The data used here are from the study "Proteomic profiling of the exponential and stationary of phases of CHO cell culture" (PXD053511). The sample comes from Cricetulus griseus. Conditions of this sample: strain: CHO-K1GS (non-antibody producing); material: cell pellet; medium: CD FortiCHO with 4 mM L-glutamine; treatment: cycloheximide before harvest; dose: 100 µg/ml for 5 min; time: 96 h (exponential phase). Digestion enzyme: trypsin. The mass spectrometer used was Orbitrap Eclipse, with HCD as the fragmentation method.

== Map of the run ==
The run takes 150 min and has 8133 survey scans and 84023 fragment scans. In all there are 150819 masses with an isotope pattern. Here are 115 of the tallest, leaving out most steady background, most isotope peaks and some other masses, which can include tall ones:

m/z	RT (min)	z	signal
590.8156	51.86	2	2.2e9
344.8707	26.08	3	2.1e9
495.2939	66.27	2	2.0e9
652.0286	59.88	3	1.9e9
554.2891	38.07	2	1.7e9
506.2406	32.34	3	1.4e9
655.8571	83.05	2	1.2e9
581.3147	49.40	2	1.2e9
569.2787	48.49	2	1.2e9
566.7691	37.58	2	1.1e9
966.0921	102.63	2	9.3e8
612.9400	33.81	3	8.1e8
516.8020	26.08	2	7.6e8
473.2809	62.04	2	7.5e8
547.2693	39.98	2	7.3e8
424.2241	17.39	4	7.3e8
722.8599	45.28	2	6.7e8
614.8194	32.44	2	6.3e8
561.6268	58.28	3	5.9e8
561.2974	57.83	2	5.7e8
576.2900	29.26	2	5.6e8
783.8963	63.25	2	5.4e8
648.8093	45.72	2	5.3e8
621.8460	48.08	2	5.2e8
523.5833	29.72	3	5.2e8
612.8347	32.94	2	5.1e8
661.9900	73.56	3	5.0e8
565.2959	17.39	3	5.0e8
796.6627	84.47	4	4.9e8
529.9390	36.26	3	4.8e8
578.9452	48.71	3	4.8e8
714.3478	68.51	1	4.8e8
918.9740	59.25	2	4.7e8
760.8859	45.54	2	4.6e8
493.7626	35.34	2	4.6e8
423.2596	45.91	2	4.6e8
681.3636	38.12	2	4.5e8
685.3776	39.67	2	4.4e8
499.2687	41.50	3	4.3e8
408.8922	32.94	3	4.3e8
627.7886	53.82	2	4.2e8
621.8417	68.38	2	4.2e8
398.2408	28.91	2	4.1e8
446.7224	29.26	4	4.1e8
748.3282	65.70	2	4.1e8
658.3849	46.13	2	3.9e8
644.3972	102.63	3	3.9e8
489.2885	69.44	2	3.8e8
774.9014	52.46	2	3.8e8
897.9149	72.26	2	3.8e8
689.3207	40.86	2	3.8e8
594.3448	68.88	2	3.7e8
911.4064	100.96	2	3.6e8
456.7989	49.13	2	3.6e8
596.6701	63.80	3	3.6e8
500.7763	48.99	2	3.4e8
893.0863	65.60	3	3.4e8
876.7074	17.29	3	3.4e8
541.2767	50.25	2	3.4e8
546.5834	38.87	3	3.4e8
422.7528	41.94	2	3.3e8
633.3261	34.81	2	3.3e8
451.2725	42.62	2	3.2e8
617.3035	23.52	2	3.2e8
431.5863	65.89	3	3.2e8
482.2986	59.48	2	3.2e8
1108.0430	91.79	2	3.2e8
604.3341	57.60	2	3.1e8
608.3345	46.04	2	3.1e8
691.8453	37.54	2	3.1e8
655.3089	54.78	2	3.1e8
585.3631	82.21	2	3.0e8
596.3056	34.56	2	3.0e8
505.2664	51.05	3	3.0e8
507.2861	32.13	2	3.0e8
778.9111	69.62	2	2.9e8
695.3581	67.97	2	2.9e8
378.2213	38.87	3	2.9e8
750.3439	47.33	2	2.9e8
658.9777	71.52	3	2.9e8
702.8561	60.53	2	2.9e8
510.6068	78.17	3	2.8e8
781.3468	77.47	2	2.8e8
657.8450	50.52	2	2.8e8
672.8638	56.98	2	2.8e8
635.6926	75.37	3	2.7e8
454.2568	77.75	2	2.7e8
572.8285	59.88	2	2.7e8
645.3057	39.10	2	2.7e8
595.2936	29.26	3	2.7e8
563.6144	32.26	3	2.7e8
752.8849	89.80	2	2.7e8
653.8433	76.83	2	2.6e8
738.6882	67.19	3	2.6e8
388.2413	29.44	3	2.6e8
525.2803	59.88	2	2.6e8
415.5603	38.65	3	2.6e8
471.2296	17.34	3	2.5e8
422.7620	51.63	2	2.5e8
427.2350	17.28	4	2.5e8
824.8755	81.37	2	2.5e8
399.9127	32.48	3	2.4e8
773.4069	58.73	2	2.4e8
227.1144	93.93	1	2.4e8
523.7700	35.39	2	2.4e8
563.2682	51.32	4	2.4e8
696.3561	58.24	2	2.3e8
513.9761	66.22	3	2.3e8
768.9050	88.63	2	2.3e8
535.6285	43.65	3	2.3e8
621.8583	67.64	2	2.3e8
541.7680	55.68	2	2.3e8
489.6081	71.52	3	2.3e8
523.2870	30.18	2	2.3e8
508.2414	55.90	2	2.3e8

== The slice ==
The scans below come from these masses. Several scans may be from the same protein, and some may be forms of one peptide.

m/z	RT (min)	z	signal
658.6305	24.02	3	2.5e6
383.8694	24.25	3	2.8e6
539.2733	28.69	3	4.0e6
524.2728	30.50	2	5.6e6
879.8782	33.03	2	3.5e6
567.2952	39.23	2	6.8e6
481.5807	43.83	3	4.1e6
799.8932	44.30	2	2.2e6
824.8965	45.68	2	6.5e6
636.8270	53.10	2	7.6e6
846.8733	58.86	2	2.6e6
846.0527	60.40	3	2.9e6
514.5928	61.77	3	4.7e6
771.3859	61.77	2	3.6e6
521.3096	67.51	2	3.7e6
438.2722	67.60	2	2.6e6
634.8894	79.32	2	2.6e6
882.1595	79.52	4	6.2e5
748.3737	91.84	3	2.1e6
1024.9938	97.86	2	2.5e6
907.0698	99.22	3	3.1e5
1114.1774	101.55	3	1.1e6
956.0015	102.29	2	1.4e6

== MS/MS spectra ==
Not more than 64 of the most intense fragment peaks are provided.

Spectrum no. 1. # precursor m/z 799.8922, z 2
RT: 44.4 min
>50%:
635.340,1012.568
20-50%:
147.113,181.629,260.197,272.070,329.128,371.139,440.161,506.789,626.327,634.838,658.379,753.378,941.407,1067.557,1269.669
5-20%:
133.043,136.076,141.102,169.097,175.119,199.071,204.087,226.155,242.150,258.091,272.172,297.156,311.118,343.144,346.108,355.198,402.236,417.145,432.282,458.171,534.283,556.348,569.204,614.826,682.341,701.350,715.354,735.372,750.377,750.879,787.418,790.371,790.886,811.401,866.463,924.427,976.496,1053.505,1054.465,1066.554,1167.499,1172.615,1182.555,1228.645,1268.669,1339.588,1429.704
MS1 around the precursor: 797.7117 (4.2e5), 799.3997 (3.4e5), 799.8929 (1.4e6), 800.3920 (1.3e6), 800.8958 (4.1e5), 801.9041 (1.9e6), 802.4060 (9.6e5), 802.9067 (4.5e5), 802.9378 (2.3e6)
Shortlist:
- C[+57.0215]Q[-17.0265]VSEPKEPETAIK 75%
- none of these 25%
Protein: DNA (cytosine-5)-methyltransferase (Dnmt1, A0A9J7FUZ5), if the peptide is right
Ion assignments:
m/z 133.043: a1
m/z 147.113: y1
m/z 226.155: internal PK
m/z 260.197: y2
m/z 272.070: b2
m/z 343.144: a3
m/z 355.198: internal EPK
m/z 371.139: b3
m/z 432.282: y4
m/z 440.161: b4-18
m/z 458.171: b4
m/z 506.789: y9^2+
m/z 569.204: b5-18
m/z 614.826: y11^2+
m/z 658.379: y6
m/z 682.341: internal PKEPET
m/z 787.418: y7
m/z 790.886: p-18^2+
m/z 941.407: b8
m/z 1012.568: y9
m/z 1167.499: b10
m/z 1228.645: y11
m/z 1339.588: b12

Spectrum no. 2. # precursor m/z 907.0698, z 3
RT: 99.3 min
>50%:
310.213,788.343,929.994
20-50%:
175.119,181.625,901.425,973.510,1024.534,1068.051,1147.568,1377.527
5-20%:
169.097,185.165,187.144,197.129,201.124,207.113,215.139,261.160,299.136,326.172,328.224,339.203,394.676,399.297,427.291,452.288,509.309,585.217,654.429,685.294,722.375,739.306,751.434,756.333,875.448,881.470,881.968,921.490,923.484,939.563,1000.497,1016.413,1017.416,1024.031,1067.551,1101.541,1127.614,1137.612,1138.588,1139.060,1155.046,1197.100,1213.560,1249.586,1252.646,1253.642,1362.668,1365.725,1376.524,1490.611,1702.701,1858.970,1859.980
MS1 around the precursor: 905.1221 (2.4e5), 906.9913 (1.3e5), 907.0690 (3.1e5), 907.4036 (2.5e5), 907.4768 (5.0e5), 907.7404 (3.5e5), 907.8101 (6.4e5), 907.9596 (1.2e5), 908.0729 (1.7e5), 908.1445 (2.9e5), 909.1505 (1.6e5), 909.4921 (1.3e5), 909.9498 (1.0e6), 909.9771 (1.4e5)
Shortlist:
- APSENWAMEGGMDLETVLPGAEDDGK 90%
Protein: DNA (cytosine-5)-methyltransferase (Dnmt1, A0A9J7FUZ5)
Ion assignments:
m/z 169.097: b2
m/z 310.213: internal VLP
m/z 339.203: internal LPGA
m/z 394.676: y8^2+
m/z 585.217: internal PGAEDD
m/z 685.294: b6
m/z 739.306: b7-17
m/z 756.333: b7
m/z 788.343: y8
m/z 901.425: y9
m/z 1000.497: y10
m/z 1016.413: b9
m/z 1017.416: b9 13C
m/z 1101.541: y11
m/z 1213.560: y12-17
m/z 1376.524: b13
m/z 1377.527: b13 13C
Apparently also in the isolation window: LTLVC[+57.0215]STSPGPLELDLTGDLESFKK [z=3] - b2 215.139, b3 328.224, b4 427.291, y4 509.309, y6 751.434, y8 923.484, y9 1024.534, y10 1137.612, y11 1252.646, y12 1365.725, y17 1858.970

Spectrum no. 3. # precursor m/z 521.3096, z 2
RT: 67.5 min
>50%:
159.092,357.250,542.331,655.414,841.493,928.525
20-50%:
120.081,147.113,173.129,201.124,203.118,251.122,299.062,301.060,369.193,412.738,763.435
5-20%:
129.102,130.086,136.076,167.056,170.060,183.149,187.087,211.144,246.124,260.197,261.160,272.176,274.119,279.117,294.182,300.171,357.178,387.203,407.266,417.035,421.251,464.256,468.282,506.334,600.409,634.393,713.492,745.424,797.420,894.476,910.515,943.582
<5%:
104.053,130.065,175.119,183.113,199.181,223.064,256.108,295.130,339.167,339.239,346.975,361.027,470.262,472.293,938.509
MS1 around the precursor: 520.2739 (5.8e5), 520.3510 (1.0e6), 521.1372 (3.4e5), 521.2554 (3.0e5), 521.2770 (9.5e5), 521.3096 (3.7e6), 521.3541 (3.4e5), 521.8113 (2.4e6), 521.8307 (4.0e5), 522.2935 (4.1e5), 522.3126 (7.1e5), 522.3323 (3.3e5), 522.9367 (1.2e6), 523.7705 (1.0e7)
Shortlist:
- ISWLGQPLK 99%
Protein: DNA (cytosine-5)-methyltransferase (Dnmt1, A0A9J7FUZ5)
Ion assignments:
m/z 129.102: y1-18
m/z 130.086: y1-17
m/z 147.113: y1
m/z 159.092: W immonium
m/z 173.129: a2
m/z 183.113: b2-18
m/z 183.149: internal PL-28
m/z 201.124: b2
m/z 211.144: internal PL
m/z 246.124: internal SW-28
m/z 256.108: internal SW-18
m/z 260.197: y2
m/z 272.176: internal WL-28
m/z 274.119: internal SW
m/z 300.171: internal WL
m/z 339.239: y3-18
m/z 357.250: y3
m/z 369.193: b3-18
m/z 387.203: b3
m/z 412.738: y7-17^2+
m/z 421.251: y7^2+
m/z 468.282: y4-17
m/z 542.331: y5
m/z 655.414: y6
m/z 841.493: y7
m/z 910.515: y8-18
m/z 928.525: y8

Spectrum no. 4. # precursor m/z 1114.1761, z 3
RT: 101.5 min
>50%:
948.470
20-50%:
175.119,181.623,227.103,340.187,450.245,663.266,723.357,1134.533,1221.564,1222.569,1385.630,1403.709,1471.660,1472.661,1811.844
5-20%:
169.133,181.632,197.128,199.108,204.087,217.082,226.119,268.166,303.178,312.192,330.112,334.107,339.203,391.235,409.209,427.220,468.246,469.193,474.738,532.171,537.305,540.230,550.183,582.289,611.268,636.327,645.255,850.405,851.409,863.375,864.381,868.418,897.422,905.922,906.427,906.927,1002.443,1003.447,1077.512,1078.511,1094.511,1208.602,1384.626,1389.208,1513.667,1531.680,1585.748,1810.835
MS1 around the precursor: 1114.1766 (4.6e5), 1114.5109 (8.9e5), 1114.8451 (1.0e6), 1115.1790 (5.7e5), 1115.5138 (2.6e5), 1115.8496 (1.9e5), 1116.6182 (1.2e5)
Shortlist:
- DTMSDLPEIQNGASAPEISYSGEPQSWFQR 99%
Protein: DNA (cytosine-5)-methyltransferase (Dnmt1, A0A9J7FUZ5)
Ion assignments:
m/z 175.119: y1
m/z 199.108: internal PE-28
m/z 217.082: b2
m/z 226.119: internal PQ
m/z 227.103: internal PE
m/z 303.178: y2
m/z 330.112: b3-18
m/z 334.107: internal MSD
m/z 340.187: internal LPE
m/z 427.220: internal PEIS
m/z 450.245: y3
m/z 468.246: internal PEIQ
m/z 474.738: y7^2+
m/z 532.171: b5-18
m/z 550.183: b5
m/z 582.289: internal PEIQN
m/z 636.327: y4
m/z 645.255: b6-18
m/z 663.266: b6
m/z 723.357: y5
m/z 851.409: y6
m/z 905.922: y15^2+
m/z 906.427: y15^2+ 13C
m/z 906.927: y15^2+ 13C2
m/z 948.470: y7
m/z 1002.443: b9
m/z 1003.447: b9 13C
m/z 1077.512: y8
m/z 1078.511: y8 13C
m/z 1134.533: y9
m/z 1221.564: y10
m/z 1222.569: y10 13C
m/z 1384.626: y11
m/z 1471.660: y12
m/z 1472.661: y12 13C
m/z 1810.835: y15
m/z 1811.844: y15 13C

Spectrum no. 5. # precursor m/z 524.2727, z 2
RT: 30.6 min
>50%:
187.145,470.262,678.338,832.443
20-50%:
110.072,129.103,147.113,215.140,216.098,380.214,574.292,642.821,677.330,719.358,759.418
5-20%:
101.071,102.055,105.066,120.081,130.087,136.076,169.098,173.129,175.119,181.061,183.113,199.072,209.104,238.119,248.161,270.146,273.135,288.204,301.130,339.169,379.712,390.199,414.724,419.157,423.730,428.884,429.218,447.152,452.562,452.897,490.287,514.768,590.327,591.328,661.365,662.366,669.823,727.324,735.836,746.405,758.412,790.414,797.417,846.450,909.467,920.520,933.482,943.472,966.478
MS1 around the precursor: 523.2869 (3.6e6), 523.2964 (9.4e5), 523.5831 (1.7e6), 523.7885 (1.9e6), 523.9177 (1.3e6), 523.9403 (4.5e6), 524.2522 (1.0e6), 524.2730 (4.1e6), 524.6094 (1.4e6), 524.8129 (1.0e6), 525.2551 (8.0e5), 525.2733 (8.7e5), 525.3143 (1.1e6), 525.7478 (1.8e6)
Shortlist:
- SQLNDLETK 99%
Protein: DNA (cytosine-5)-methyltransferase (Dnmt1, A0A9J7FUZ5)
Ion assignments:
m/z 101.071: Q immonium
m/z 102.055: E immonium
m/z 129.103: y1-18
m/z 130.087: y1-17
m/z 147.113: y1
m/z 199.072: b2-17
m/z 216.098: b2
m/z 248.161: y2
m/z 490.287: y4
m/z 719.358: y6
m/z 832.443: y7
m/z 943.472: y8-17

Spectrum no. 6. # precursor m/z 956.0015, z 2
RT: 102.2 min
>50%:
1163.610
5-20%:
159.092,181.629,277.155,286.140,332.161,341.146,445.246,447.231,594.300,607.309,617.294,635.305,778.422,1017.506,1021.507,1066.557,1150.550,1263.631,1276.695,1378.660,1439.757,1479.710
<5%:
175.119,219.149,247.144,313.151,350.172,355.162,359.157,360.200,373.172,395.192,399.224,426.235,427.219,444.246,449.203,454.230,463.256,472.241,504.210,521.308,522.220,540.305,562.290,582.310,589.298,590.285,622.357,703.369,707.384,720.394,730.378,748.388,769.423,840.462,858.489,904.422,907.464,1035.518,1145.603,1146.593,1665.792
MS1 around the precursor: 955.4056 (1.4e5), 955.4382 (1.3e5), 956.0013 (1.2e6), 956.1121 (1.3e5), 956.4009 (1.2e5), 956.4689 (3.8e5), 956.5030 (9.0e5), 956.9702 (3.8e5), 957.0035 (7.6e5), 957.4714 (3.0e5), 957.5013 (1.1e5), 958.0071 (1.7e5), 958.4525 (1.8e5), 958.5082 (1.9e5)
Shortlist:
- IGDSVYLPPEAFTFNLK 99%
Protein: DNA (cytosine-5)-methyltransferase (Dnmt1, A0A9J7FUZ5)
Ion assignments:
m/z 277.155: internal YL
m/z 286.140: b3
m/z 332.161: internal SVY-18
m/z 350.172: internal SVY
m/z 355.162: b4-18
m/z 359.157: internal GDSV
m/z 373.172: b4
m/z 395.192: internal PPEA
m/z 444.246: a5
m/z 449.203: internal EAFT
m/z 454.230: b5-18
m/z 463.256: internal SVYL
m/z 472.241: b5
m/z 521.308: y4
m/z 582.310: y10^2+
m/z 607.309: a6
m/z 617.294: b6-18
m/z 622.357: y5
m/z 635.305: b6
m/z 720.394: a7
m/z 730.378: b7-18
m/z 748.388: b7
m/z 769.423: y6
m/z 840.462: y7
m/z 1066.557: y9
m/z 1145.603: y10-18
m/z 1146.593: y10-17
m/z 1163.610: y10
m/z 1276.695: y11
m/z 1439.757: y12
Apparently also in the isolation window: VFWTDLENEAIFSANR [z=2] - y1 175.119, b2 247.144, y3 360.200, y4 447.231, y5 594.300, y6 707.384, y7 778.422, y8 907.464, y9 1021.507, y10 1150.550, y11 1263.631, y12 1378.660, y13 1479.710, y14 1665.792

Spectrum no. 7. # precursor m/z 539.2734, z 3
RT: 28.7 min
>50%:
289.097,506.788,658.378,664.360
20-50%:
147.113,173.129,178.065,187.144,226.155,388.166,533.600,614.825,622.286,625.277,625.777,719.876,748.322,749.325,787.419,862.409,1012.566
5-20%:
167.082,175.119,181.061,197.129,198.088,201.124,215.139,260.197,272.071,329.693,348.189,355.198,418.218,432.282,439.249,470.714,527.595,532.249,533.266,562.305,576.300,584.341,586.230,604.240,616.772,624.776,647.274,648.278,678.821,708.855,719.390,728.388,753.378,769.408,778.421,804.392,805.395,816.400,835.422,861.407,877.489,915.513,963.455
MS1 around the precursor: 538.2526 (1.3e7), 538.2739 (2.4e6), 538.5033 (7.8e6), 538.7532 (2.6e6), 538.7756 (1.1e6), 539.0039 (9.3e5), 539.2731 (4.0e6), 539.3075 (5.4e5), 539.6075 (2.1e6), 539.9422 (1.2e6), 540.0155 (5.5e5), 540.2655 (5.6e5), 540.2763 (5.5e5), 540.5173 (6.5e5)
Shortlist:
- C[+57.0215]QVSEPKEPETAIK 99%
Protein: DNA (cytosine-5)-methyltransferase (Dnmt1, A0A9J7FUZ5)
Ion assignments:
m/z 147.113: y1
m/z 226.155: internal PK
m/z 260.197: y2
m/z 272.071: b2-17
m/z 289.097: b2
m/z 329.693: y6^2+
m/z 355.198: internal EPK
m/z 388.166: b3
m/z 432.282: y4
m/z 470.714: b8-18^2+
m/z 506.788: y9^2+
m/z 533.266: p-18^3+
m/z 533.600: p-17^3+
m/z 562.305: y10-18^2+
m/z 586.230: b5-18
m/z 604.240: b5
m/z 614.825: y11^2+
m/z 658.378: y6
m/z 664.360: y12^2+
m/z 719.390: y13-18^2+
m/z 719.876: y13-17^2+
m/z 728.388: y13^2+
m/z 769.408: y7-18
m/z 787.419: y7
m/z 915.513: y8
m/z 1012.566: y9

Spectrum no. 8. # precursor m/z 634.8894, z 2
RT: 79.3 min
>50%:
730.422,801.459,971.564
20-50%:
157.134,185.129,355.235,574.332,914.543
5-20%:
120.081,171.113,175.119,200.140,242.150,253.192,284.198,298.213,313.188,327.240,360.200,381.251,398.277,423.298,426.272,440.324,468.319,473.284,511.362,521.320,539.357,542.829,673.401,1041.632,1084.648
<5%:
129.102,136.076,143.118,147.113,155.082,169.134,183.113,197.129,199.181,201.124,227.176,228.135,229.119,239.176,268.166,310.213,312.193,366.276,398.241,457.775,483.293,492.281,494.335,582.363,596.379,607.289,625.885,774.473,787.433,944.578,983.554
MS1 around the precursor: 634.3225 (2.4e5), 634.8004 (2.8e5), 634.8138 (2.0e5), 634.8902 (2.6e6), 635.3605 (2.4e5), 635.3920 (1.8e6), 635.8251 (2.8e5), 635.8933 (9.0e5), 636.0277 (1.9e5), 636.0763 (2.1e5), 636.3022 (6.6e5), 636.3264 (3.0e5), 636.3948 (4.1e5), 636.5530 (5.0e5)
Shortlist:
- ALIGLAGVTLGQR 99%
Protein: DNA (cytosine-5)-methyltransferase (Dnmt1, A0A9J7FUZ5)
Ion assignments:
m/z 143.118: internal IG-28
m/z 157.134: a2
m/z 171.113: internal IG
m/z 175.119: y1
m/z 183.113: internal VT-18
m/z 185.129: b2
m/z 199.181: internal LI-28
m/z 201.124: internal VT
m/z 227.176: internal LI
m/z 228.135: internal AGV
m/z 242.150: internal GLA
m/z 284.198: internal LIG
m/z 298.213: b3
m/z 327.240: a4
m/z 355.235: b4
m/z 360.200: y3
m/z 440.324: a5
m/z 457.775: y9^2+
m/z 468.319: b5
m/z 473.284: y4
m/z 511.362: a6
m/z 539.357: b6
m/z 542.829: y11^2+
m/z 574.332: y5
m/z 596.379: b7
m/z 625.885: p-18^2+
m/z 673.401: y6
m/z 730.422: y7
m/z 801.459: y8
m/z 914.543: y9
m/z 971.564: y10
m/z 1084.648: y11

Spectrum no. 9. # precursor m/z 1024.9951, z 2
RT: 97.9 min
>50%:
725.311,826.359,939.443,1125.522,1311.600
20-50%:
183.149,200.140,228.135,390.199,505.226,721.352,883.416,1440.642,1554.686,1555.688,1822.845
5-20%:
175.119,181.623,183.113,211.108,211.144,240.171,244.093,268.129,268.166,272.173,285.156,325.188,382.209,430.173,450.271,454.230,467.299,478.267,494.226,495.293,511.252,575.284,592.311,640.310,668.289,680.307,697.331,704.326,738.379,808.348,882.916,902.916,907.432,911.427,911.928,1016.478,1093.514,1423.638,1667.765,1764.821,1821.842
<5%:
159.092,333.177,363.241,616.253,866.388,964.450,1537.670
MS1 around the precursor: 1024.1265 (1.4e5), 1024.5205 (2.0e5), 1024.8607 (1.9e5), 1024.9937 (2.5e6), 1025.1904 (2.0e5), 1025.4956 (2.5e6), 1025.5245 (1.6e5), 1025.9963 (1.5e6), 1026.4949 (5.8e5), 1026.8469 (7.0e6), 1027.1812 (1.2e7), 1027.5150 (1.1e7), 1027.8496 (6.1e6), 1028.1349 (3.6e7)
Shortlist:
- NLGPINEWWITGYDGGEK 99%
Protein: DNA (cytosine-5)-methyltransferase (Dnmt1, A0A9J7FUZ5)
Ion assignments:
m/z 159.092: W immonium
m/z 183.149: internal PI-28
m/z 200.140: a2
m/z 211.108: b2-17
m/z 211.144: internal PI
m/z 228.135: b2
m/z 244.093: internal NE
m/z 268.129: b3-17
m/z 268.166: internal LGP
m/z 285.156: b3
m/z 325.188: internal PIN
m/z 333.177: y3
m/z 382.209: b4
m/z 390.199: y4
m/z 430.173: internal NEW
m/z 454.230: internal PINE
m/z 467.299: a5
m/z 478.267: b5-17
m/z 495.293: b5
m/z 505.226: y5
m/z 592.311: b6-17
m/z 616.253: internal NEWW
m/z 640.310: internal PINEW
m/z 668.289: y6
m/z 721.352: b7-17
m/z 725.311: y7
m/z 738.379: b7
m/z 808.348: y8-18
m/z 826.359: y8
m/z 882.916: y15^2+
m/z 883.416: y15^2+ 13C
m/z 902.916: y16-17^2+
m/z 907.432: b8-17
m/z 911.427: y16^2+
m/z 911.928: y16^2+ 13C
m/z 939.443: y9
m/z 1016.478: p-17^2+
m/z 1093.514: b9-17
m/z 1125.522: y10
m/z 1311.600: y11
m/z 1440.642: y12
m/z 1537.670: y13-17
m/z 1554.686: y13
m/z 1555.688: y13 13C
m/z 1667.765: y14
m/z 1764.821: y15
m/z 1821.842: y16
m/z 1822.845: y16 13C

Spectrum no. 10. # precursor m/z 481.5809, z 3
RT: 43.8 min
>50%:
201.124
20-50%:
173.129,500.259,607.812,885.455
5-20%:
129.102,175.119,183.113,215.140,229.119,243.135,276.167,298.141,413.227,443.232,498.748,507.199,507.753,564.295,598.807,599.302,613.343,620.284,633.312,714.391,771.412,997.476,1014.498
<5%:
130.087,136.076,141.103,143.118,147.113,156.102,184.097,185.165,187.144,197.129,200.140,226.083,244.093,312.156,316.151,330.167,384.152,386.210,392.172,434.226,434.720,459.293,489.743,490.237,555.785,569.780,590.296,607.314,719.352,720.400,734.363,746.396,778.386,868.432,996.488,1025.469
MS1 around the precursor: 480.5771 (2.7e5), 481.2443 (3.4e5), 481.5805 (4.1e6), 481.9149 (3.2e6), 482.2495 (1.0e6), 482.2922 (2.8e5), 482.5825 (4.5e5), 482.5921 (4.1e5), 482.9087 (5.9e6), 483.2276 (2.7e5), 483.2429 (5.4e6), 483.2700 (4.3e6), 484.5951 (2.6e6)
Shortlist:
- DLSLENGTLSHTR 99%
Protein: DNA (cytosine-5)-methyltransferase (Dnmt1, A0A9J7FUZ5)
Ion assignments:
m/z 175.119: y1
m/z 187.144: internal TL-28
m/z 197.129: internal TL-18
m/z 201.124: a2
m/z 215.140: internal TL
m/z 226.083: internal EN-18
m/z 229.119: b2
m/z 243.135: internal LE
m/z 244.093: internal EN
m/z 276.167: y2
m/z 298.141: b3-18
m/z 312.156: internal SLE-18
m/z 316.151: b3
m/z 330.167: internal SLE
m/z 386.210: y7^2+
m/z 413.227: y3
m/z 434.226: y8-18^2+
m/z 434.720: y8-17^2+
m/z 443.232: y8^2+
m/z 498.748: y9-18^2+
m/z 500.259: y4
m/z 507.753: y9^2+
m/z 555.785: y10-17^2+
m/z 564.295: y10^2+
m/z 598.807: y11-18^2+
m/z 599.302: y11-17^2+
m/z 607.812: y11^2+
m/z 613.343: y5
m/z 714.391: y6
m/z 771.412: y7
m/z 868.432: y8-17
m/z 885.455: y8
m/z 996.488: y9-18
m/z 997.476: y9-17
m/z 1014.498: y9

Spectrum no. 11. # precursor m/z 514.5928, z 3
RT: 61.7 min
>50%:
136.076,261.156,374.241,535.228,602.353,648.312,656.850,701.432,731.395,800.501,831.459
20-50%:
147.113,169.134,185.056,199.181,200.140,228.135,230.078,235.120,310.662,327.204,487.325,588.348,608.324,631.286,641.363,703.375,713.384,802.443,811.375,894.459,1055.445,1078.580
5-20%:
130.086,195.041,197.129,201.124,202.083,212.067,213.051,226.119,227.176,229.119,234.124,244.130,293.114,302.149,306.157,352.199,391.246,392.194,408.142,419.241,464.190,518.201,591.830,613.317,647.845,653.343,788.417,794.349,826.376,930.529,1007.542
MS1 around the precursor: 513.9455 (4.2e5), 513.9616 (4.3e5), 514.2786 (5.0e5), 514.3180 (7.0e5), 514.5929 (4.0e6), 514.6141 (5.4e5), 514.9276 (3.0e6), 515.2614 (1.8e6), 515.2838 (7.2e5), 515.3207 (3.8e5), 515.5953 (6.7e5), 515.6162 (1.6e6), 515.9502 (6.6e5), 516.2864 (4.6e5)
Shortlist:
- DNPHAIYEDLINK 99%
Protein: DNA (cytosine-5)-methyltransferase (Dnmt1, A0A9J7FUZ5)
Ion assignments:
m/z 130.086: y1-17
m/z 136.076: Y immonium
m/z 147.113: y1
m/z 199.181: internal LI-28
m/z 200.140: internal IN-28
m/z 201.124: internal DL-28
m/z 202.083: a2
m/z 212.067: b2-18
m/z 213.051: b2-17
m/z 227.176: internal LI
m/z 228.135: internal IN
m/z 229.119: internal DL
m/z 230.078: b2
m/z 235.120: internal PH
m/z 244.130: y2-17
m/z 261.156: y2
m/z 293.114: internal YE
m/z 306.157: internal PHA
m/z 374.241: y3
m/z 408.142: internal YED
m/z 419.241: internal PHAI
m/z 464.190: b4
m/z 487.325: y4
m/z 518.201: b5-17
m/z 535.228: b5
m/z 602.353: y5
m/z 608.324: y10^2+
m/z 631.286: b6-17
m/z 647.845: y11-18^2+
m/z 648.312: b6
m/z 656.850: y11^2+
m/z 713.384: y6-18
m/z 731.395: y6
m/z 794.349: b7-17
m/z 811.375: b7
m/z 894.459: y7
m/z 1007.542: y8
m/z 1055.445: b9
m/z 1078.580: y9

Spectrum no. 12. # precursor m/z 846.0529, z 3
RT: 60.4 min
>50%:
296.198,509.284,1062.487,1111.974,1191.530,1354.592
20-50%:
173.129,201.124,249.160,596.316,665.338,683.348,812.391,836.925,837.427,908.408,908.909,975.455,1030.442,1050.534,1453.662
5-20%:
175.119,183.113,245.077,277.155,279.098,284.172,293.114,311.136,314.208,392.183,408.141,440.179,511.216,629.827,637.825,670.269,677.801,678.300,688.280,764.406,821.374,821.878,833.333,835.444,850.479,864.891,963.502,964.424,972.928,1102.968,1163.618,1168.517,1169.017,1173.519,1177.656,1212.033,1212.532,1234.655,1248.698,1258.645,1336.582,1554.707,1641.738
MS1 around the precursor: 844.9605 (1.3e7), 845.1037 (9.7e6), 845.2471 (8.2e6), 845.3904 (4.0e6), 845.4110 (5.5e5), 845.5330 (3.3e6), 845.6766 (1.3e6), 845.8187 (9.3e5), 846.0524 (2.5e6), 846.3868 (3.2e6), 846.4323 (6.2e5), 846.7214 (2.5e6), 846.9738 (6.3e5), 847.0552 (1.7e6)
Shortlist:
- LSIYDESSSTVYESYESSPQHK 99%
Protein: DNA (cytosine-5)-methyltransferase (Dnmt1, A0A9J7FUZ5)
Ion assignments:
m/z 173.129: a2
m/z 183.113: b2-18
m/z 201.124: b2
m/z 245.077: internal DE
m/z 249.160: internal IY-28
m/z 277.155: internal IY
m/z 279.098: internal YD
m/z 284.172: y2
m/z 293.114: internal YE
m/z 296.198: b3-18
m/z 314.208: b3
m/z 392.183: internal IYD
m/z 408.141: internal YDE
m/z 509.284: y4
m/z 596.316: y5
m/z 665.338: y6-18
m/z 677.801: y11^2+
m/z 678.300: y11^2+ 13C
m/z 683.348: y6
m/z 812.391: y7
m/z 821.374: y14^2+
m/z 821.878: y14^2+ 13C
m/z 864.891: y15^2+
m/z 908.408: y16^2+
m/z 908.909: y16^2+ 13C
m/z 964.424: b9-18
m/z 972.928: y17^2+
m/z 975.455: y8
m/z 1030.442: y18^2+
m/z 1062.487: y9
m/z 1102.968: y19-18^2+
m/z 1111.974: y19^2+
m/z 1168.517: y20^2+
m/z 1169.017: y20^2+ 13C
m/z 1173.519: y10-18
m/z 1191.530: y10
m/z 1212.033: y21^2+
m/z 1212.532: y21^2+ 13C
m/z 1336.582: y11-18
m/z 1354.592: y11
m/z 1453.662: y12
m/z 1554.707: y13
m/z 1641.738: y14

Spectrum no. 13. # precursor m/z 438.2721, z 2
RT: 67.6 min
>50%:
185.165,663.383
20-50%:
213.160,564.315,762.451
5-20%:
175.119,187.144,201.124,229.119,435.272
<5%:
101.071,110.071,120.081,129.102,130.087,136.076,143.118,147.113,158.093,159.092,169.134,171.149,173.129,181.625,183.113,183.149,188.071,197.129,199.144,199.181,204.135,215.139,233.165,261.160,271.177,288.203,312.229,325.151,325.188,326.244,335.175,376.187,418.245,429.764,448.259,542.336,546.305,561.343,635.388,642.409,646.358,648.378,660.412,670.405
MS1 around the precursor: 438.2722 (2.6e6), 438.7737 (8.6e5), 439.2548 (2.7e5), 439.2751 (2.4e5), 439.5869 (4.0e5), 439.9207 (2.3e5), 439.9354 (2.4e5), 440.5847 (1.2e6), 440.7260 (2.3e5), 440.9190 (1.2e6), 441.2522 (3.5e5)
Shortlist:
- IVVEFLR 99%
Protein: DNA (cytosine-5)-methyltransferase (Dnmt1, A0A9J7FUZ5)
Ion assignments:
m/z 120.081: F immonium
m/z 158.093: y1-17
m/z 171.149: internal VV-28
m/z 175.119: y1
m/z 185.165: a2
m/z 199.144: internal VV
m/z 201.124: internal VE-28
m/z 213.160: b2
m/z 229.119: internal VE
m/z 233.165: internal FL-28
m/z 261.160: internal FL
m/z 271.177: y2-17
m/z 288.203: y2
m/z 312.229: b3
m/z 376.187: internal VEF
m/z 418.245: y3-17
m/z 435.272: y3
m/z 546.305: y4-18
m/z 564.315: y4
m/z 646.358: y5-17
m/z 663.383: y5
m/z 762.451: y6

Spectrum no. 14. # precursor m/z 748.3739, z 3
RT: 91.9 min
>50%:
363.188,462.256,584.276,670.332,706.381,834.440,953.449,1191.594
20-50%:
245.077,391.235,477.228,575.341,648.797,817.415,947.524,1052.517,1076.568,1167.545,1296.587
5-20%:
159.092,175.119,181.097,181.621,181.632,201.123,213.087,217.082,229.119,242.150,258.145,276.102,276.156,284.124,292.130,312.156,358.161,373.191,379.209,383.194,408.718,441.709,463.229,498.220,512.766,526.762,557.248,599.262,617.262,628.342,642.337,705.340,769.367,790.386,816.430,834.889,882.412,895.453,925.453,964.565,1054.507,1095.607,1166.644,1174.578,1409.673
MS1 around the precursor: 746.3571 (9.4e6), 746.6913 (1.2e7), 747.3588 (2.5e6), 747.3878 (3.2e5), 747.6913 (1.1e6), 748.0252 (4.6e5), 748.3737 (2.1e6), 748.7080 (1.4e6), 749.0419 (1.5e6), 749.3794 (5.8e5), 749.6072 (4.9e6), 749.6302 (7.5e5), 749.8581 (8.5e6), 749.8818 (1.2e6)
Shortlist:
- YQQHLPDAVDELQMLVSEK 99%
Protein: DNA (cytosine-5)-methyltransferase (Dnmt1, A0A9J7FUZ5)
Ion assignments:
m/z 213.087: internal PD
m/z 217.082: internal SE
m/z 242.150: internal LQ
m/z 245.077: internal DE
m/z 258.145: y2-18
m/z 276.156: y2
m/z 284.124: internal PDA
m/z 292.130: b2
m/z 358.161: internal DEL
m/z 363.188: y3
m/z 373.191: internal LQM
m/z 379.209: internal QHL
m/z 383.194: internal PDAV
m/z 408.718: y7-18^2+
m/z 441.709: b7^2+
m/z 462.256: y4
m/z 463.229: internal HLPD
m/z 477.228: b8^2+
m/z 498.220: internal PDAVD
m/z 526.762: b9^2+
m/z 557.248: b4
m/z 575.341: y5
m/z 584.276: b10^2+
m/z 642.337: a5
m/z 648.797: b11^2+
m/z 670.332: b5
m/z 705.340: b12^2+
m/z 706.381: y6
m/z 769.367: b13^2+
m/z 816.430: y7-18
m/z 817.415: y7-17
m/z 834.440: y7
m/z 834.889: b14^2+
m/z 882.412: b7
m/z 925.453: a8
m/z 947.524: y8
m/z 953.449: b8
m/z 1052.517: b9
m/z 1076.568: y9
m/z 1167.545: b10
m/z 1174.578: y10-17
m/z 1191.594: y10
m/z 1296.587: b11
m/z 1409.673: b12

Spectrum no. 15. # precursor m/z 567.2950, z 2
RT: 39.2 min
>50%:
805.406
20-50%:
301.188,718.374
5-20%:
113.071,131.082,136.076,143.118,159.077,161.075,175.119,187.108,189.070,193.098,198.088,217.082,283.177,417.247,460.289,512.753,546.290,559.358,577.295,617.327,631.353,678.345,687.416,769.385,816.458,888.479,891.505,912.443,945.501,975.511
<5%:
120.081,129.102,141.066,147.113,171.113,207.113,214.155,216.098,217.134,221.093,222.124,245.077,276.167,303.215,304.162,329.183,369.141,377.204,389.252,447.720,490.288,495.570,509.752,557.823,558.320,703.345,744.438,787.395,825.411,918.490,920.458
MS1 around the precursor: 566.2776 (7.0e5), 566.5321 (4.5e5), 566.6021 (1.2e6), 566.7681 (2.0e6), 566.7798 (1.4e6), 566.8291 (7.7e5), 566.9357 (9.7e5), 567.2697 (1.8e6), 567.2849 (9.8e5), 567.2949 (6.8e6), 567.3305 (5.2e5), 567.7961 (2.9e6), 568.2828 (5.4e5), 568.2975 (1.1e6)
Shortlist:
- GTGISTAELER 99%
Protein: DNA (cytosine-5)-methyltransferase (Dnmt1, A0A9J7FUZ5)
Ion assignments:
m/z 131.082: a2
m/z 141.066: b2-18
m/z 143.118: internal GI-28
m/z 159.077: b2
m/z 171.113: internal GI
m/z 175.119: y1
m/z 198.088: b3-18
m/z 216.098: b3
m/z 301.188: a4
m/z 304.162: y2
m/z 329.183: b4
m/z 417.247: y3
m/z 546.290: y4
m/z 617.327: y5
m/z 718.374: y6
m/z 787.395: y7-18
m/z 805.406: y7
m/z 918.490: y8
m/z 975.511: y9
Apparently also in the isolation window: GMEEQVAITR [z=2] - b2 189.070, y2 276.167, y3 389.252, y4 460.289, y5 559.358, y6 687.416, y7 816.458, y8 945.501

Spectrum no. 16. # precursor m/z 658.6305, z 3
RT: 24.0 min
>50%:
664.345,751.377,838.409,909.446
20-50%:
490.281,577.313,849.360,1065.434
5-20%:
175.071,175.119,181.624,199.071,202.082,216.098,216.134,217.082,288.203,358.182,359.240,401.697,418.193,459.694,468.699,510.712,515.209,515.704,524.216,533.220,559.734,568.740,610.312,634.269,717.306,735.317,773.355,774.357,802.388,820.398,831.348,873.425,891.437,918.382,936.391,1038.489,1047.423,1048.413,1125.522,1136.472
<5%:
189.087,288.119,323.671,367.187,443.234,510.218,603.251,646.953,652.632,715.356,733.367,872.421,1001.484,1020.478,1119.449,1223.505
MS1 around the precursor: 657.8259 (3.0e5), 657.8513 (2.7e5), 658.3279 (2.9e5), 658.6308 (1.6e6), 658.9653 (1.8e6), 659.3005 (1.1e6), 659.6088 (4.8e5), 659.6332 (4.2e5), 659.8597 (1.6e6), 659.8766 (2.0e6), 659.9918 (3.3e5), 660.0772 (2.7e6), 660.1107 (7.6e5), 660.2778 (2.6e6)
Shortlist:
- SKSDSETNSEASSSSMALR 99%
Protein: DNA (cytosine-5)-methyltransferase (Dnmt1, A0A9J7FUZ5)
Ion assignments:
m/z 175.071: internal SS
m/z 175.119: y1
m/z 189.087: internal SE-28
m/z 199.071: internal SE-18
m/z 202.082: internal NS
m/z 216.098: internal TN
m/z 216.134: b2
m/z 217.082: internal SE
m/z 288.119: internal SEA
m/z 288.203: y2
m/z 323.671: y6-18^2+
m/z 359.240: y3
m/z 367.187: y7-18^2+
m/z 418.193: b4
m/z 459.694: b9-18^2+
m/z 468.699: b9^2+
m/z 490.281: y4
m/z 524.216: b10-18^2+
m/z 533.220: b10^2+
m/z 559.734: b11-18^2+
m/z 568.740: b11^2+
m/z 577.313: y5
m/z 603.251: b12-18^2+
m/z 634.269: b6
m/z 652.632: p-18^3+
m/z 664.345: y6
m/z 717.306: b7-18
m/z 733.367: y7-18
m/z 735.317: b7
m/z 751.377: y7
m/z 820.398: y8-18
m/z 831.348: b8-18
m/z 838.409: y8
m/z 849.360: b8
m/z 891.437: y9-18
m/z 909.446: y9
m/z 918.382: b9-18
m/z 936.391: b9
m/z 1020.478: y10-18
m/z 1038.489: y10
m/z 1047.423: b10-18
m/z 1048.413: b10-17
m/z 1065.434: b10
m/z 1119.449: b11-17
m/z 1125.522: y11
m/z 1136.472: b11
m/z 1223.505: b12

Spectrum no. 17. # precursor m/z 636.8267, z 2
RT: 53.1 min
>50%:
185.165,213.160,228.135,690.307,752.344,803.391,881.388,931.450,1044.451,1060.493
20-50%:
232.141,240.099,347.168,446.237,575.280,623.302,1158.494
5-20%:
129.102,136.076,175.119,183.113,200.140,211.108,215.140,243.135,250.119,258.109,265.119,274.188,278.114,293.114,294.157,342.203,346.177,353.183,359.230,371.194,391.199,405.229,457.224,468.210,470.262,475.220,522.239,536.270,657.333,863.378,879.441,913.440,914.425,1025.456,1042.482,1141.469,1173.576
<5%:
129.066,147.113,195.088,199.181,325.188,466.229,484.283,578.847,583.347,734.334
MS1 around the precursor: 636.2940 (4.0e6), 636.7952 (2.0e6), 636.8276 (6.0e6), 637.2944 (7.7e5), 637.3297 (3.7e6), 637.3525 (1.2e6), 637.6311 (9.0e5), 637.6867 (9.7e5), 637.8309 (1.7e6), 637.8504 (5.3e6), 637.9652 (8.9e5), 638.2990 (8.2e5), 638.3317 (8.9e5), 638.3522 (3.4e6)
Shortlist:
- VLEQLDEVDGR 99%
Protein: DNA (cytosine-5)-methyltransferase (Dnmt1, A0A9J7FUZ5)
Ion assignments:
m/z 175.119: y1
m/z 185.165: a2
m/z 213.160: b2
m/z 215.140: internal LE-28
m/z 232.141: y2
m/z 240.099: internal EQ-18
m/z 243.135: internal LE
m/z 258.109: internal EQ
m/z 342.203: b3
m/z 347.168: y3
m/z 353.183: internal LEQ-18
m/z 371.194: internal LEQ
m/z 446.237: y4
m/z 457.224: y8-18^2+
m/z 466.229: y8^2+
m/z 470.262: b4
m/z 522.239: y9-17^2+
m/z 575.280: y5
m/z 583.347: b5
m/z 690.307: y6
m/z 803.391: y7
m/z 913.440: y8-18
m/z 914.425: y8-17
m/z 931.450: y8
m/z 1042.482: y9-18
m/z 1060.493: y9
m/z 1173.576: y10
Apparently also in the isolation window: INYEESMMVR [z=2] - b2 228.135, y2 274.188, b3 391.199, y3 405.229, y4 536.270, y5 623.302, y6 752.344, y7 881.388, y8 1044.451, y9 1158.494

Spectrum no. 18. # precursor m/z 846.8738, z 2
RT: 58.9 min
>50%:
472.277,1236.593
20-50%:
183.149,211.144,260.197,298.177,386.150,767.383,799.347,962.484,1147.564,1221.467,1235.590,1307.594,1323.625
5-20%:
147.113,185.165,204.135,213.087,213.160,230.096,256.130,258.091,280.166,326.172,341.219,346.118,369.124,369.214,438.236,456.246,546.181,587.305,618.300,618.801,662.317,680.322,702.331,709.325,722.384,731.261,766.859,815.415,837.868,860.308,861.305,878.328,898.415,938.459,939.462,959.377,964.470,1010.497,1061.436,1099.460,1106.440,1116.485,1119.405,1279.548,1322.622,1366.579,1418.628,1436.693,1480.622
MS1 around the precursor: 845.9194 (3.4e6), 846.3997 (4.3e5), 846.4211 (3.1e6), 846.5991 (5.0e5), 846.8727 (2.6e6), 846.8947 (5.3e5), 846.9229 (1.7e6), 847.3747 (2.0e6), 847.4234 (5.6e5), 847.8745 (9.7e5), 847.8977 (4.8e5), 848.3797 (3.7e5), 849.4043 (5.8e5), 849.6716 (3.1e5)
Shortlist:
- C[+57.0215]PQC[+57.0215]GQFLDDPDLK 99%
Protein: DNA (cytosine-5)-methyltransferase (Dnmt1, A0A9J7FUZ5)
Ion assignments:
m/z 147.113: y1
m/z 213.087: internal DP
m/z 230.096: a2
m/z 258.091: b2
m/z 260.197: y2
m/z 326.172: internal PDL
m/z 346.118: internal QC[+57.0215]G
m/z 369.124: b3-17
m/z 386.150: b3
m/z 472.277: y4
m/z 546.181: b4
m/z 587.305: y5
m/z 702.331: y6
m/z 709.325: y12-18^2+
m/z 731.261: b6
m/z 766.859: y13^2+
m/z 815.415: y7
m/z 837.868: p-18^2+
m/z 861.305: b7-17
m/z 878.328: b7
m/z 962.484: y8
m/z 1106.440: b9
m/z 1147.564: y10
m/z 1221.467: b10
m/z 1307.594: y11
m/z 1418.628: y12-17
Apparently also in the isolation window: SAPLSPEASEGGGSFLGK [z=2] - y2 204.135, b3 256.130, b4 369.214, b5 456.246, y8 722.384, y10 938.459, y13 1235.590, y14 1322.622

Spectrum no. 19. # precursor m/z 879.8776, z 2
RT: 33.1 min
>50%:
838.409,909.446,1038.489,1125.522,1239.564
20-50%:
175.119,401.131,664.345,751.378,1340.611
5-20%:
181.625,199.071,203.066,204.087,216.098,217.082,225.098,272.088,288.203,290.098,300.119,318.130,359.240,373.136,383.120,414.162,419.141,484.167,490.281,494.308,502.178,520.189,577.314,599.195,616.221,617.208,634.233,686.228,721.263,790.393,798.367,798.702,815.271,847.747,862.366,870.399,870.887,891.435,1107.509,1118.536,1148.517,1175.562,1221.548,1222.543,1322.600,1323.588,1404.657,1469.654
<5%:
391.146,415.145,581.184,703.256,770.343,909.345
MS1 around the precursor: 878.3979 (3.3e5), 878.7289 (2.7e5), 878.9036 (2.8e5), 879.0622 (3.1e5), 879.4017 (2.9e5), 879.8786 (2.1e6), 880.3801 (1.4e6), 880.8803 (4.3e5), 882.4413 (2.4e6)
Against scan 16, the neutral mass is about 215.13 Da lighter. The peaks in common include that scan's y4, y5, y6, y7, y8, y9, y10 and y11. Shifted by that mass: scan 16's b4 to 203.066 (b2 here), b6 to 419.141 (b4 here), b7 to 520.189 (b5 here), b8 to 634.233 (b6 here), b9 to 721.263 (b7 here).
Shortlist:
- SDSETNSEASSSSMALR 99%
Protein: DNA (cytosine-5)-methyltransferase (Dnmt1, A0A9J7FUZ5)
Ion assignments:
m/z 175.119: y1
m/z 199.071: internal SE-18
m/z 203.066: b2
m/z 216.098: internal TN
m/z 217.082: internal SE
m/z 272.088: b3-18
m/z 288.203: y2
m/z 290.098: b3
m/z 300.119: internal SET-18
m/z 318.130: internal SET
m/z 359.240: y3
m/z 391.146: a4
m/z 401.131: b4-18
m/z 419.141: b4
m/z 490.281: y4
m/z 502.178: b5-18
m/z 520.189: b5
m/z 577.314: y5
m/z 616.221: b6-18
m/z 617.208: b6-17
m/z 634.233: b6
m/z 664.345: y6
m/z 703.256: b7-18
m/z 721.263: b7
m/z 751.378: y7
m/z 838.409: y8
m/z 891.435: y9-18
m/z 909.446: y9
m/z 1038.489: y10
m/z 1107.509: y11-18
m/z 1125.522: y11
m/z 1221.548: y12-18
m/z 1222.543: y12-17
m/z 1239.564: y12
m/z 1322.600: y13-18
m/z 1323.588: y13-17
m/z 1340.611: y13
m/z 1469.654: y14

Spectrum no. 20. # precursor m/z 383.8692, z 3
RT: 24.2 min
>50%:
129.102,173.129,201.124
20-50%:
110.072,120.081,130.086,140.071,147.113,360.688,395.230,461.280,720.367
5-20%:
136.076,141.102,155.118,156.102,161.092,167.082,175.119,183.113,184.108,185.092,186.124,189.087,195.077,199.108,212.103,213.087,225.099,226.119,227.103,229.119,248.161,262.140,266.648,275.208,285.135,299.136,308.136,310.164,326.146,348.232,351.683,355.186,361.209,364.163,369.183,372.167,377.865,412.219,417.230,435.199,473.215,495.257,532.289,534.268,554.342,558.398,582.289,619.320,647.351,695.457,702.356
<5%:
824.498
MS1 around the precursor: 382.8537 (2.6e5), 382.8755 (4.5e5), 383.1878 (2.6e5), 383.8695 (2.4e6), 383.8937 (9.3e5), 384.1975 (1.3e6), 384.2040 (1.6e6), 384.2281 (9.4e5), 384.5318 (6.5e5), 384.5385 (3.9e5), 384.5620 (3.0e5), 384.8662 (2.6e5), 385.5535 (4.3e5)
Shortlist:
- QTSITSHFTK 99%
Protein: DNA (cytosine-5)-methyltransferase (Dnmt1, A0A9J7FUZ5)
Ion assignments:
m/z 110.072: H immonium
m/z 120.081: F immonium
m/z 129.102: y1-18
m/z 130.086: y1-17
m/z 147.113: y1
m/z 212.103: b2-18
m/z 213.087: b2-17
m/z 248.161: y2
m/z 266.648: y4^2+
m/z 299.136: b3-18
m/z 308.136: internal TSH-18
m/z 310.164: y5^2+
m/z 326.146: internal TSH
m/z 351.683: y6-18^2+
m/z 360.688: y6^2+
m/z 369.183: b7-18^2+
m/z 372.167: internal SHF
m/z 377.865: p-18^3+
m/z 395.230: y3
m/z 412.219: b4-18
m/z 417.230: y7^2+
m/z 473.215: internal TSHF
m/z 532.289: y4
m/z 619.320: y5
m/z 702.356: y6-18
m/z 720.367: y6

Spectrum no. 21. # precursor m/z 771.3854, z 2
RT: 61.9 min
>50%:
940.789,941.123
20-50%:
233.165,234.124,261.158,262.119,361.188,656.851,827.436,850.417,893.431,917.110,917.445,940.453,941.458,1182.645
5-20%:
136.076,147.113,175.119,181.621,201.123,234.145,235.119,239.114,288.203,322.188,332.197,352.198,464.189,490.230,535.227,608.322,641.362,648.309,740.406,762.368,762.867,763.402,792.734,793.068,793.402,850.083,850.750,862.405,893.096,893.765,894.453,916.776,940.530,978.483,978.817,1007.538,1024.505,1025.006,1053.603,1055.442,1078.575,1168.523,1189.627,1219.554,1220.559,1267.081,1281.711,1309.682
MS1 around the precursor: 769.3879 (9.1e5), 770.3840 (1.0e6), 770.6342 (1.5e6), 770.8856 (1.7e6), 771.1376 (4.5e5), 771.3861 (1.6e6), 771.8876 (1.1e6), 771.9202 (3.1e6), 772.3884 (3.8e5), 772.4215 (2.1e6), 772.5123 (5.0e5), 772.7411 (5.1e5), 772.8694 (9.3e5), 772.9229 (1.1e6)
The same neutral mass as scan 11, in a different charge state and at about the same time. The peaks in common include scan 11's b9, y1, y2, y7, y8, y9, y10^2+ and y11^2+.
Shortlist:
- DNPHAIYEDLINK 99%
Protein: DNA (cytosine-5)-methyltransferase (Dnmt1, A0A9J7FUZ5)
Ion assignments:
m/z 136.076: Y immonium
m/z 147.113: y1
m/z 261.158: y2
m/z 464.189: b4
m/z 535.227: b5
m/z 608.322: y10^2+
m/z 648.309: b6
m/z 656.851: y11^2+
m/z 762.867: p-17^2+
m/z 894.453: y7
m/z 1007.538: y8
m/z 1055.442: b9
m/z 1078.575: y9
m/z 1168.523: b10
Apparently also in the isolation window: NFVELISHQQLSK [z=2] - y2 234.145, b2 262.119, b3 361.188, b4 490.230, y6 740.406, y7 827.436, y9 1053.603, y10 1182.645, y11 1281.711, b11 1309.682

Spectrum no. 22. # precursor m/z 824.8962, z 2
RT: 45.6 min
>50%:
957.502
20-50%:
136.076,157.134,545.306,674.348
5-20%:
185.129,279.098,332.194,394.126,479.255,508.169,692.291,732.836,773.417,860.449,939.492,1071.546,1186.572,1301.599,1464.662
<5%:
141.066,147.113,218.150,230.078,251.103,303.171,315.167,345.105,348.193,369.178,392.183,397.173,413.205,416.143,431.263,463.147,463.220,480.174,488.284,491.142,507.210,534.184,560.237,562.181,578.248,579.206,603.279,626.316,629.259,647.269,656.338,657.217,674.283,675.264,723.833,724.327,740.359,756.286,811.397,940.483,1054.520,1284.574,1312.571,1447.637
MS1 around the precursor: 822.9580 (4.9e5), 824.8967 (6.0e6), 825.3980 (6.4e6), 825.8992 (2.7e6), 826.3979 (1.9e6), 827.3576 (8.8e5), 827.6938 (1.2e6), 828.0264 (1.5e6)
Shortlist:
- AIYDDNPSVEGGVNAK 99%
Protein: DNA (cytosine-5)-methyltransferase (Dnmt1, A0A9J7FUZ5)
Ion assignments:
m/z 136.076: Y immonium
m/z 147.113: y1
m/z 157.134: a2
m/z 185.129: b2
m/z 218.150: y2
m/z 230.078: internal DN
m/z 251.103: internal YD-28
m/z 279.098: internal YD
m/z 315.167: y3-17
m/z 332.194: y3
m/z 345.105: internal DDN
m/z 348.193: b3
m/z 392.183: internal IYD
m/z 394.126: internal YDD
m/z 413.205: internal PSVE
m/z 431.263: y4
m/z 463.220: b4
m/z 479.255: y10^2+
m/z 488.284: y5
m/z 507.210: internal IYDD
m/z 508.169: internal YDDN
m/z 545.306: y6
m/z 560.237: b5-18
m/z 578.248: b5
m/z 656.338: y7-18
m/z 674.283: b6-18
m/z 674.348: y7
m/z 675.264: b6-17
m/z 692.291: b6
m/z 723.833: y14-18^2+
m/z 724.327: y14-17^2+
m/z 732.836: y14^2+
m/z 773.417: y8
m/z 860.449: y9
m/z 939.492: y10-18
m/z 940.483: y10-17
m/z 957.502: y10
m/z 1054.520: y11-17
m/z 1071.546: y11
m/z 1186.572: y12
m/z 1284.574: y13-17
m/z 1301.599: y13
m/z 1447.637: y14-17
m/z 1464.662: y14

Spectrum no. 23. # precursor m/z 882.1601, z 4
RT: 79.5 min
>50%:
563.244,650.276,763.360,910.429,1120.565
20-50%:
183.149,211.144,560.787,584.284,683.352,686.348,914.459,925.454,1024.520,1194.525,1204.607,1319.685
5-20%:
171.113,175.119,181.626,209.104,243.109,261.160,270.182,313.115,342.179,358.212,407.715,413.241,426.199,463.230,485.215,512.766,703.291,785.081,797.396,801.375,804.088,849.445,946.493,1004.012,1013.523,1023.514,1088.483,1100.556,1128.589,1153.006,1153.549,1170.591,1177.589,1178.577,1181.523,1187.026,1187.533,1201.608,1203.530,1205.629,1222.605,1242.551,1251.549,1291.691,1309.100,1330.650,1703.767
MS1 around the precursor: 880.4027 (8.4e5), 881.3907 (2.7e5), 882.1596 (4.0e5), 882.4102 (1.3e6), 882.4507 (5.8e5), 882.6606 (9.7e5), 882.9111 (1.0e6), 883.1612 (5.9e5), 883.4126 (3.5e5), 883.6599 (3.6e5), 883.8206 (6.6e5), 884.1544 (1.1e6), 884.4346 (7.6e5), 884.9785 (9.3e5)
Shortlist:
- HAEFVVNQVESYNDAKDNDETPIFLSPC[+57.0215]MR 99%
Protein: DNA (cytosine-5)-methyltransferase (Dnmt1, A0A9J7FUZ5)
Ion assignments:
m/z 175.119: y1
m/z 183.149: internal PI-28
m/z 209.104: b2
m/z 211.144: internal PI
m/z 243.109: b4^2+
m/z 261.160: internal IF
m/z 342.179: b6^2+
m/z 358.212: internal PIF
m/z 463.230: b8^2+
m/z 485.215: b4
m/z 512.766: b9^2+
m/z 560.787: y9^2+
m/z 563.244: y4
m/z 584.284: b5
m/z 650.276: y5
m/z 683.352: b6
m/z 763.360: y6
m/z 797.396: b7
m/z 910.429: y7
m/z 925.454: b8
m/z 1023.514: y8
m/z 1024.520: b9
m/z 1088.483: b19^2+
m/z 1120.565: y9
m/z 1153.006: b20^2+
m/z 1187.026: y20^2+
m/z 1187.533: y20^2+ 13C
m/z 1194.525: b21-18^2+
m/z 1203.530: b21^2+
m/z 1242.551: y21-18^2+
m/z 1251.549: y21^2+
m/z 1703.767: b15

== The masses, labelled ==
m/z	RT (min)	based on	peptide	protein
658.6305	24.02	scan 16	SKSDSETNSEASSSSMALR	Dnmt1
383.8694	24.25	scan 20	QTSITSHFTK	Dnmt1
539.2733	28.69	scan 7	C[+57.0215]QVSEPKEPETAIK	Dnmt1
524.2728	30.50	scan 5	SQLNDLETK	Dnmt1
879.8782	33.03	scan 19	SDSETNSEASSSSMALR	Dnmt1
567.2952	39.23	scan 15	GTGISTAELER	Dnmt1
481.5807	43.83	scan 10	DLSLENGTLSHTR	Dnmt1
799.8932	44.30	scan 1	C[+57.0215]Q[-17.0265]VSEPKEPETAIK (uncertain)	Dnmt1, if the peptide is right
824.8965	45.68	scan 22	AIYDDNPSVEGGVNAK	Dnmt1
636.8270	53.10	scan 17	VLEQLDEVDGR	Dnmt1
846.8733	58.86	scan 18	C[+57.0215]PQC[+57.0215]GQFLDDPDLK	Dnmt1
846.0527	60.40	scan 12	LSIYDESSSTVYESYESSPQHK	Dnmt1
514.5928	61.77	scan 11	DNPHAIYEDLINK	Dnmt1
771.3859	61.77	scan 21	DNPHAIYEDLINK	Dnmt1
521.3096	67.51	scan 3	ISWLGQPLK	Dnmt1
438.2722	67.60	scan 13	IVVEFLR	Dnmt1
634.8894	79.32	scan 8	ALIGLAGVTLGQR	Dnmt1
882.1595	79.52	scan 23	HAEFVVNQVESYNDAKDNDETPIFLSPC[+57.0215]MR	Dnmt1
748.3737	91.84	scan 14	YQQHLPDAVDELQMLVSEK	Dnmt1
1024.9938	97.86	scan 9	NLGPINEWWITGYDGGEK	Dnmt1
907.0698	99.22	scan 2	APSENWAMEGGMDLETVLPGAEDDGK	Dnmt1
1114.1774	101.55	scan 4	DTMSDLPEIQNGASAPEISYSGEPQSWFQR	Dnmt1
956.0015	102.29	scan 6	IGDSVYLPPEAFTFNLK	Dnmt1

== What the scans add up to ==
- Scans 2, 3, 4, 5, 6, 7, 8, 9, 10, 11, 12, 13, 14, 15, 16, 17, 18, 19, 20, 21, 22 and 23: 21 peptides of DNA (cytosine-5)-methyltransferase (Dnmt1, A0A9J7FUZ5). These scans cover residues 59-67, 89-101, 138-156, 161-170, 207-217, 349-403, 438-471, 508-527, 550-592, 727-735, 833-858, 907-917, 932-948, 1118-1131 and 1365-1394 of its 1613 residues. Scan 1 may belong here too.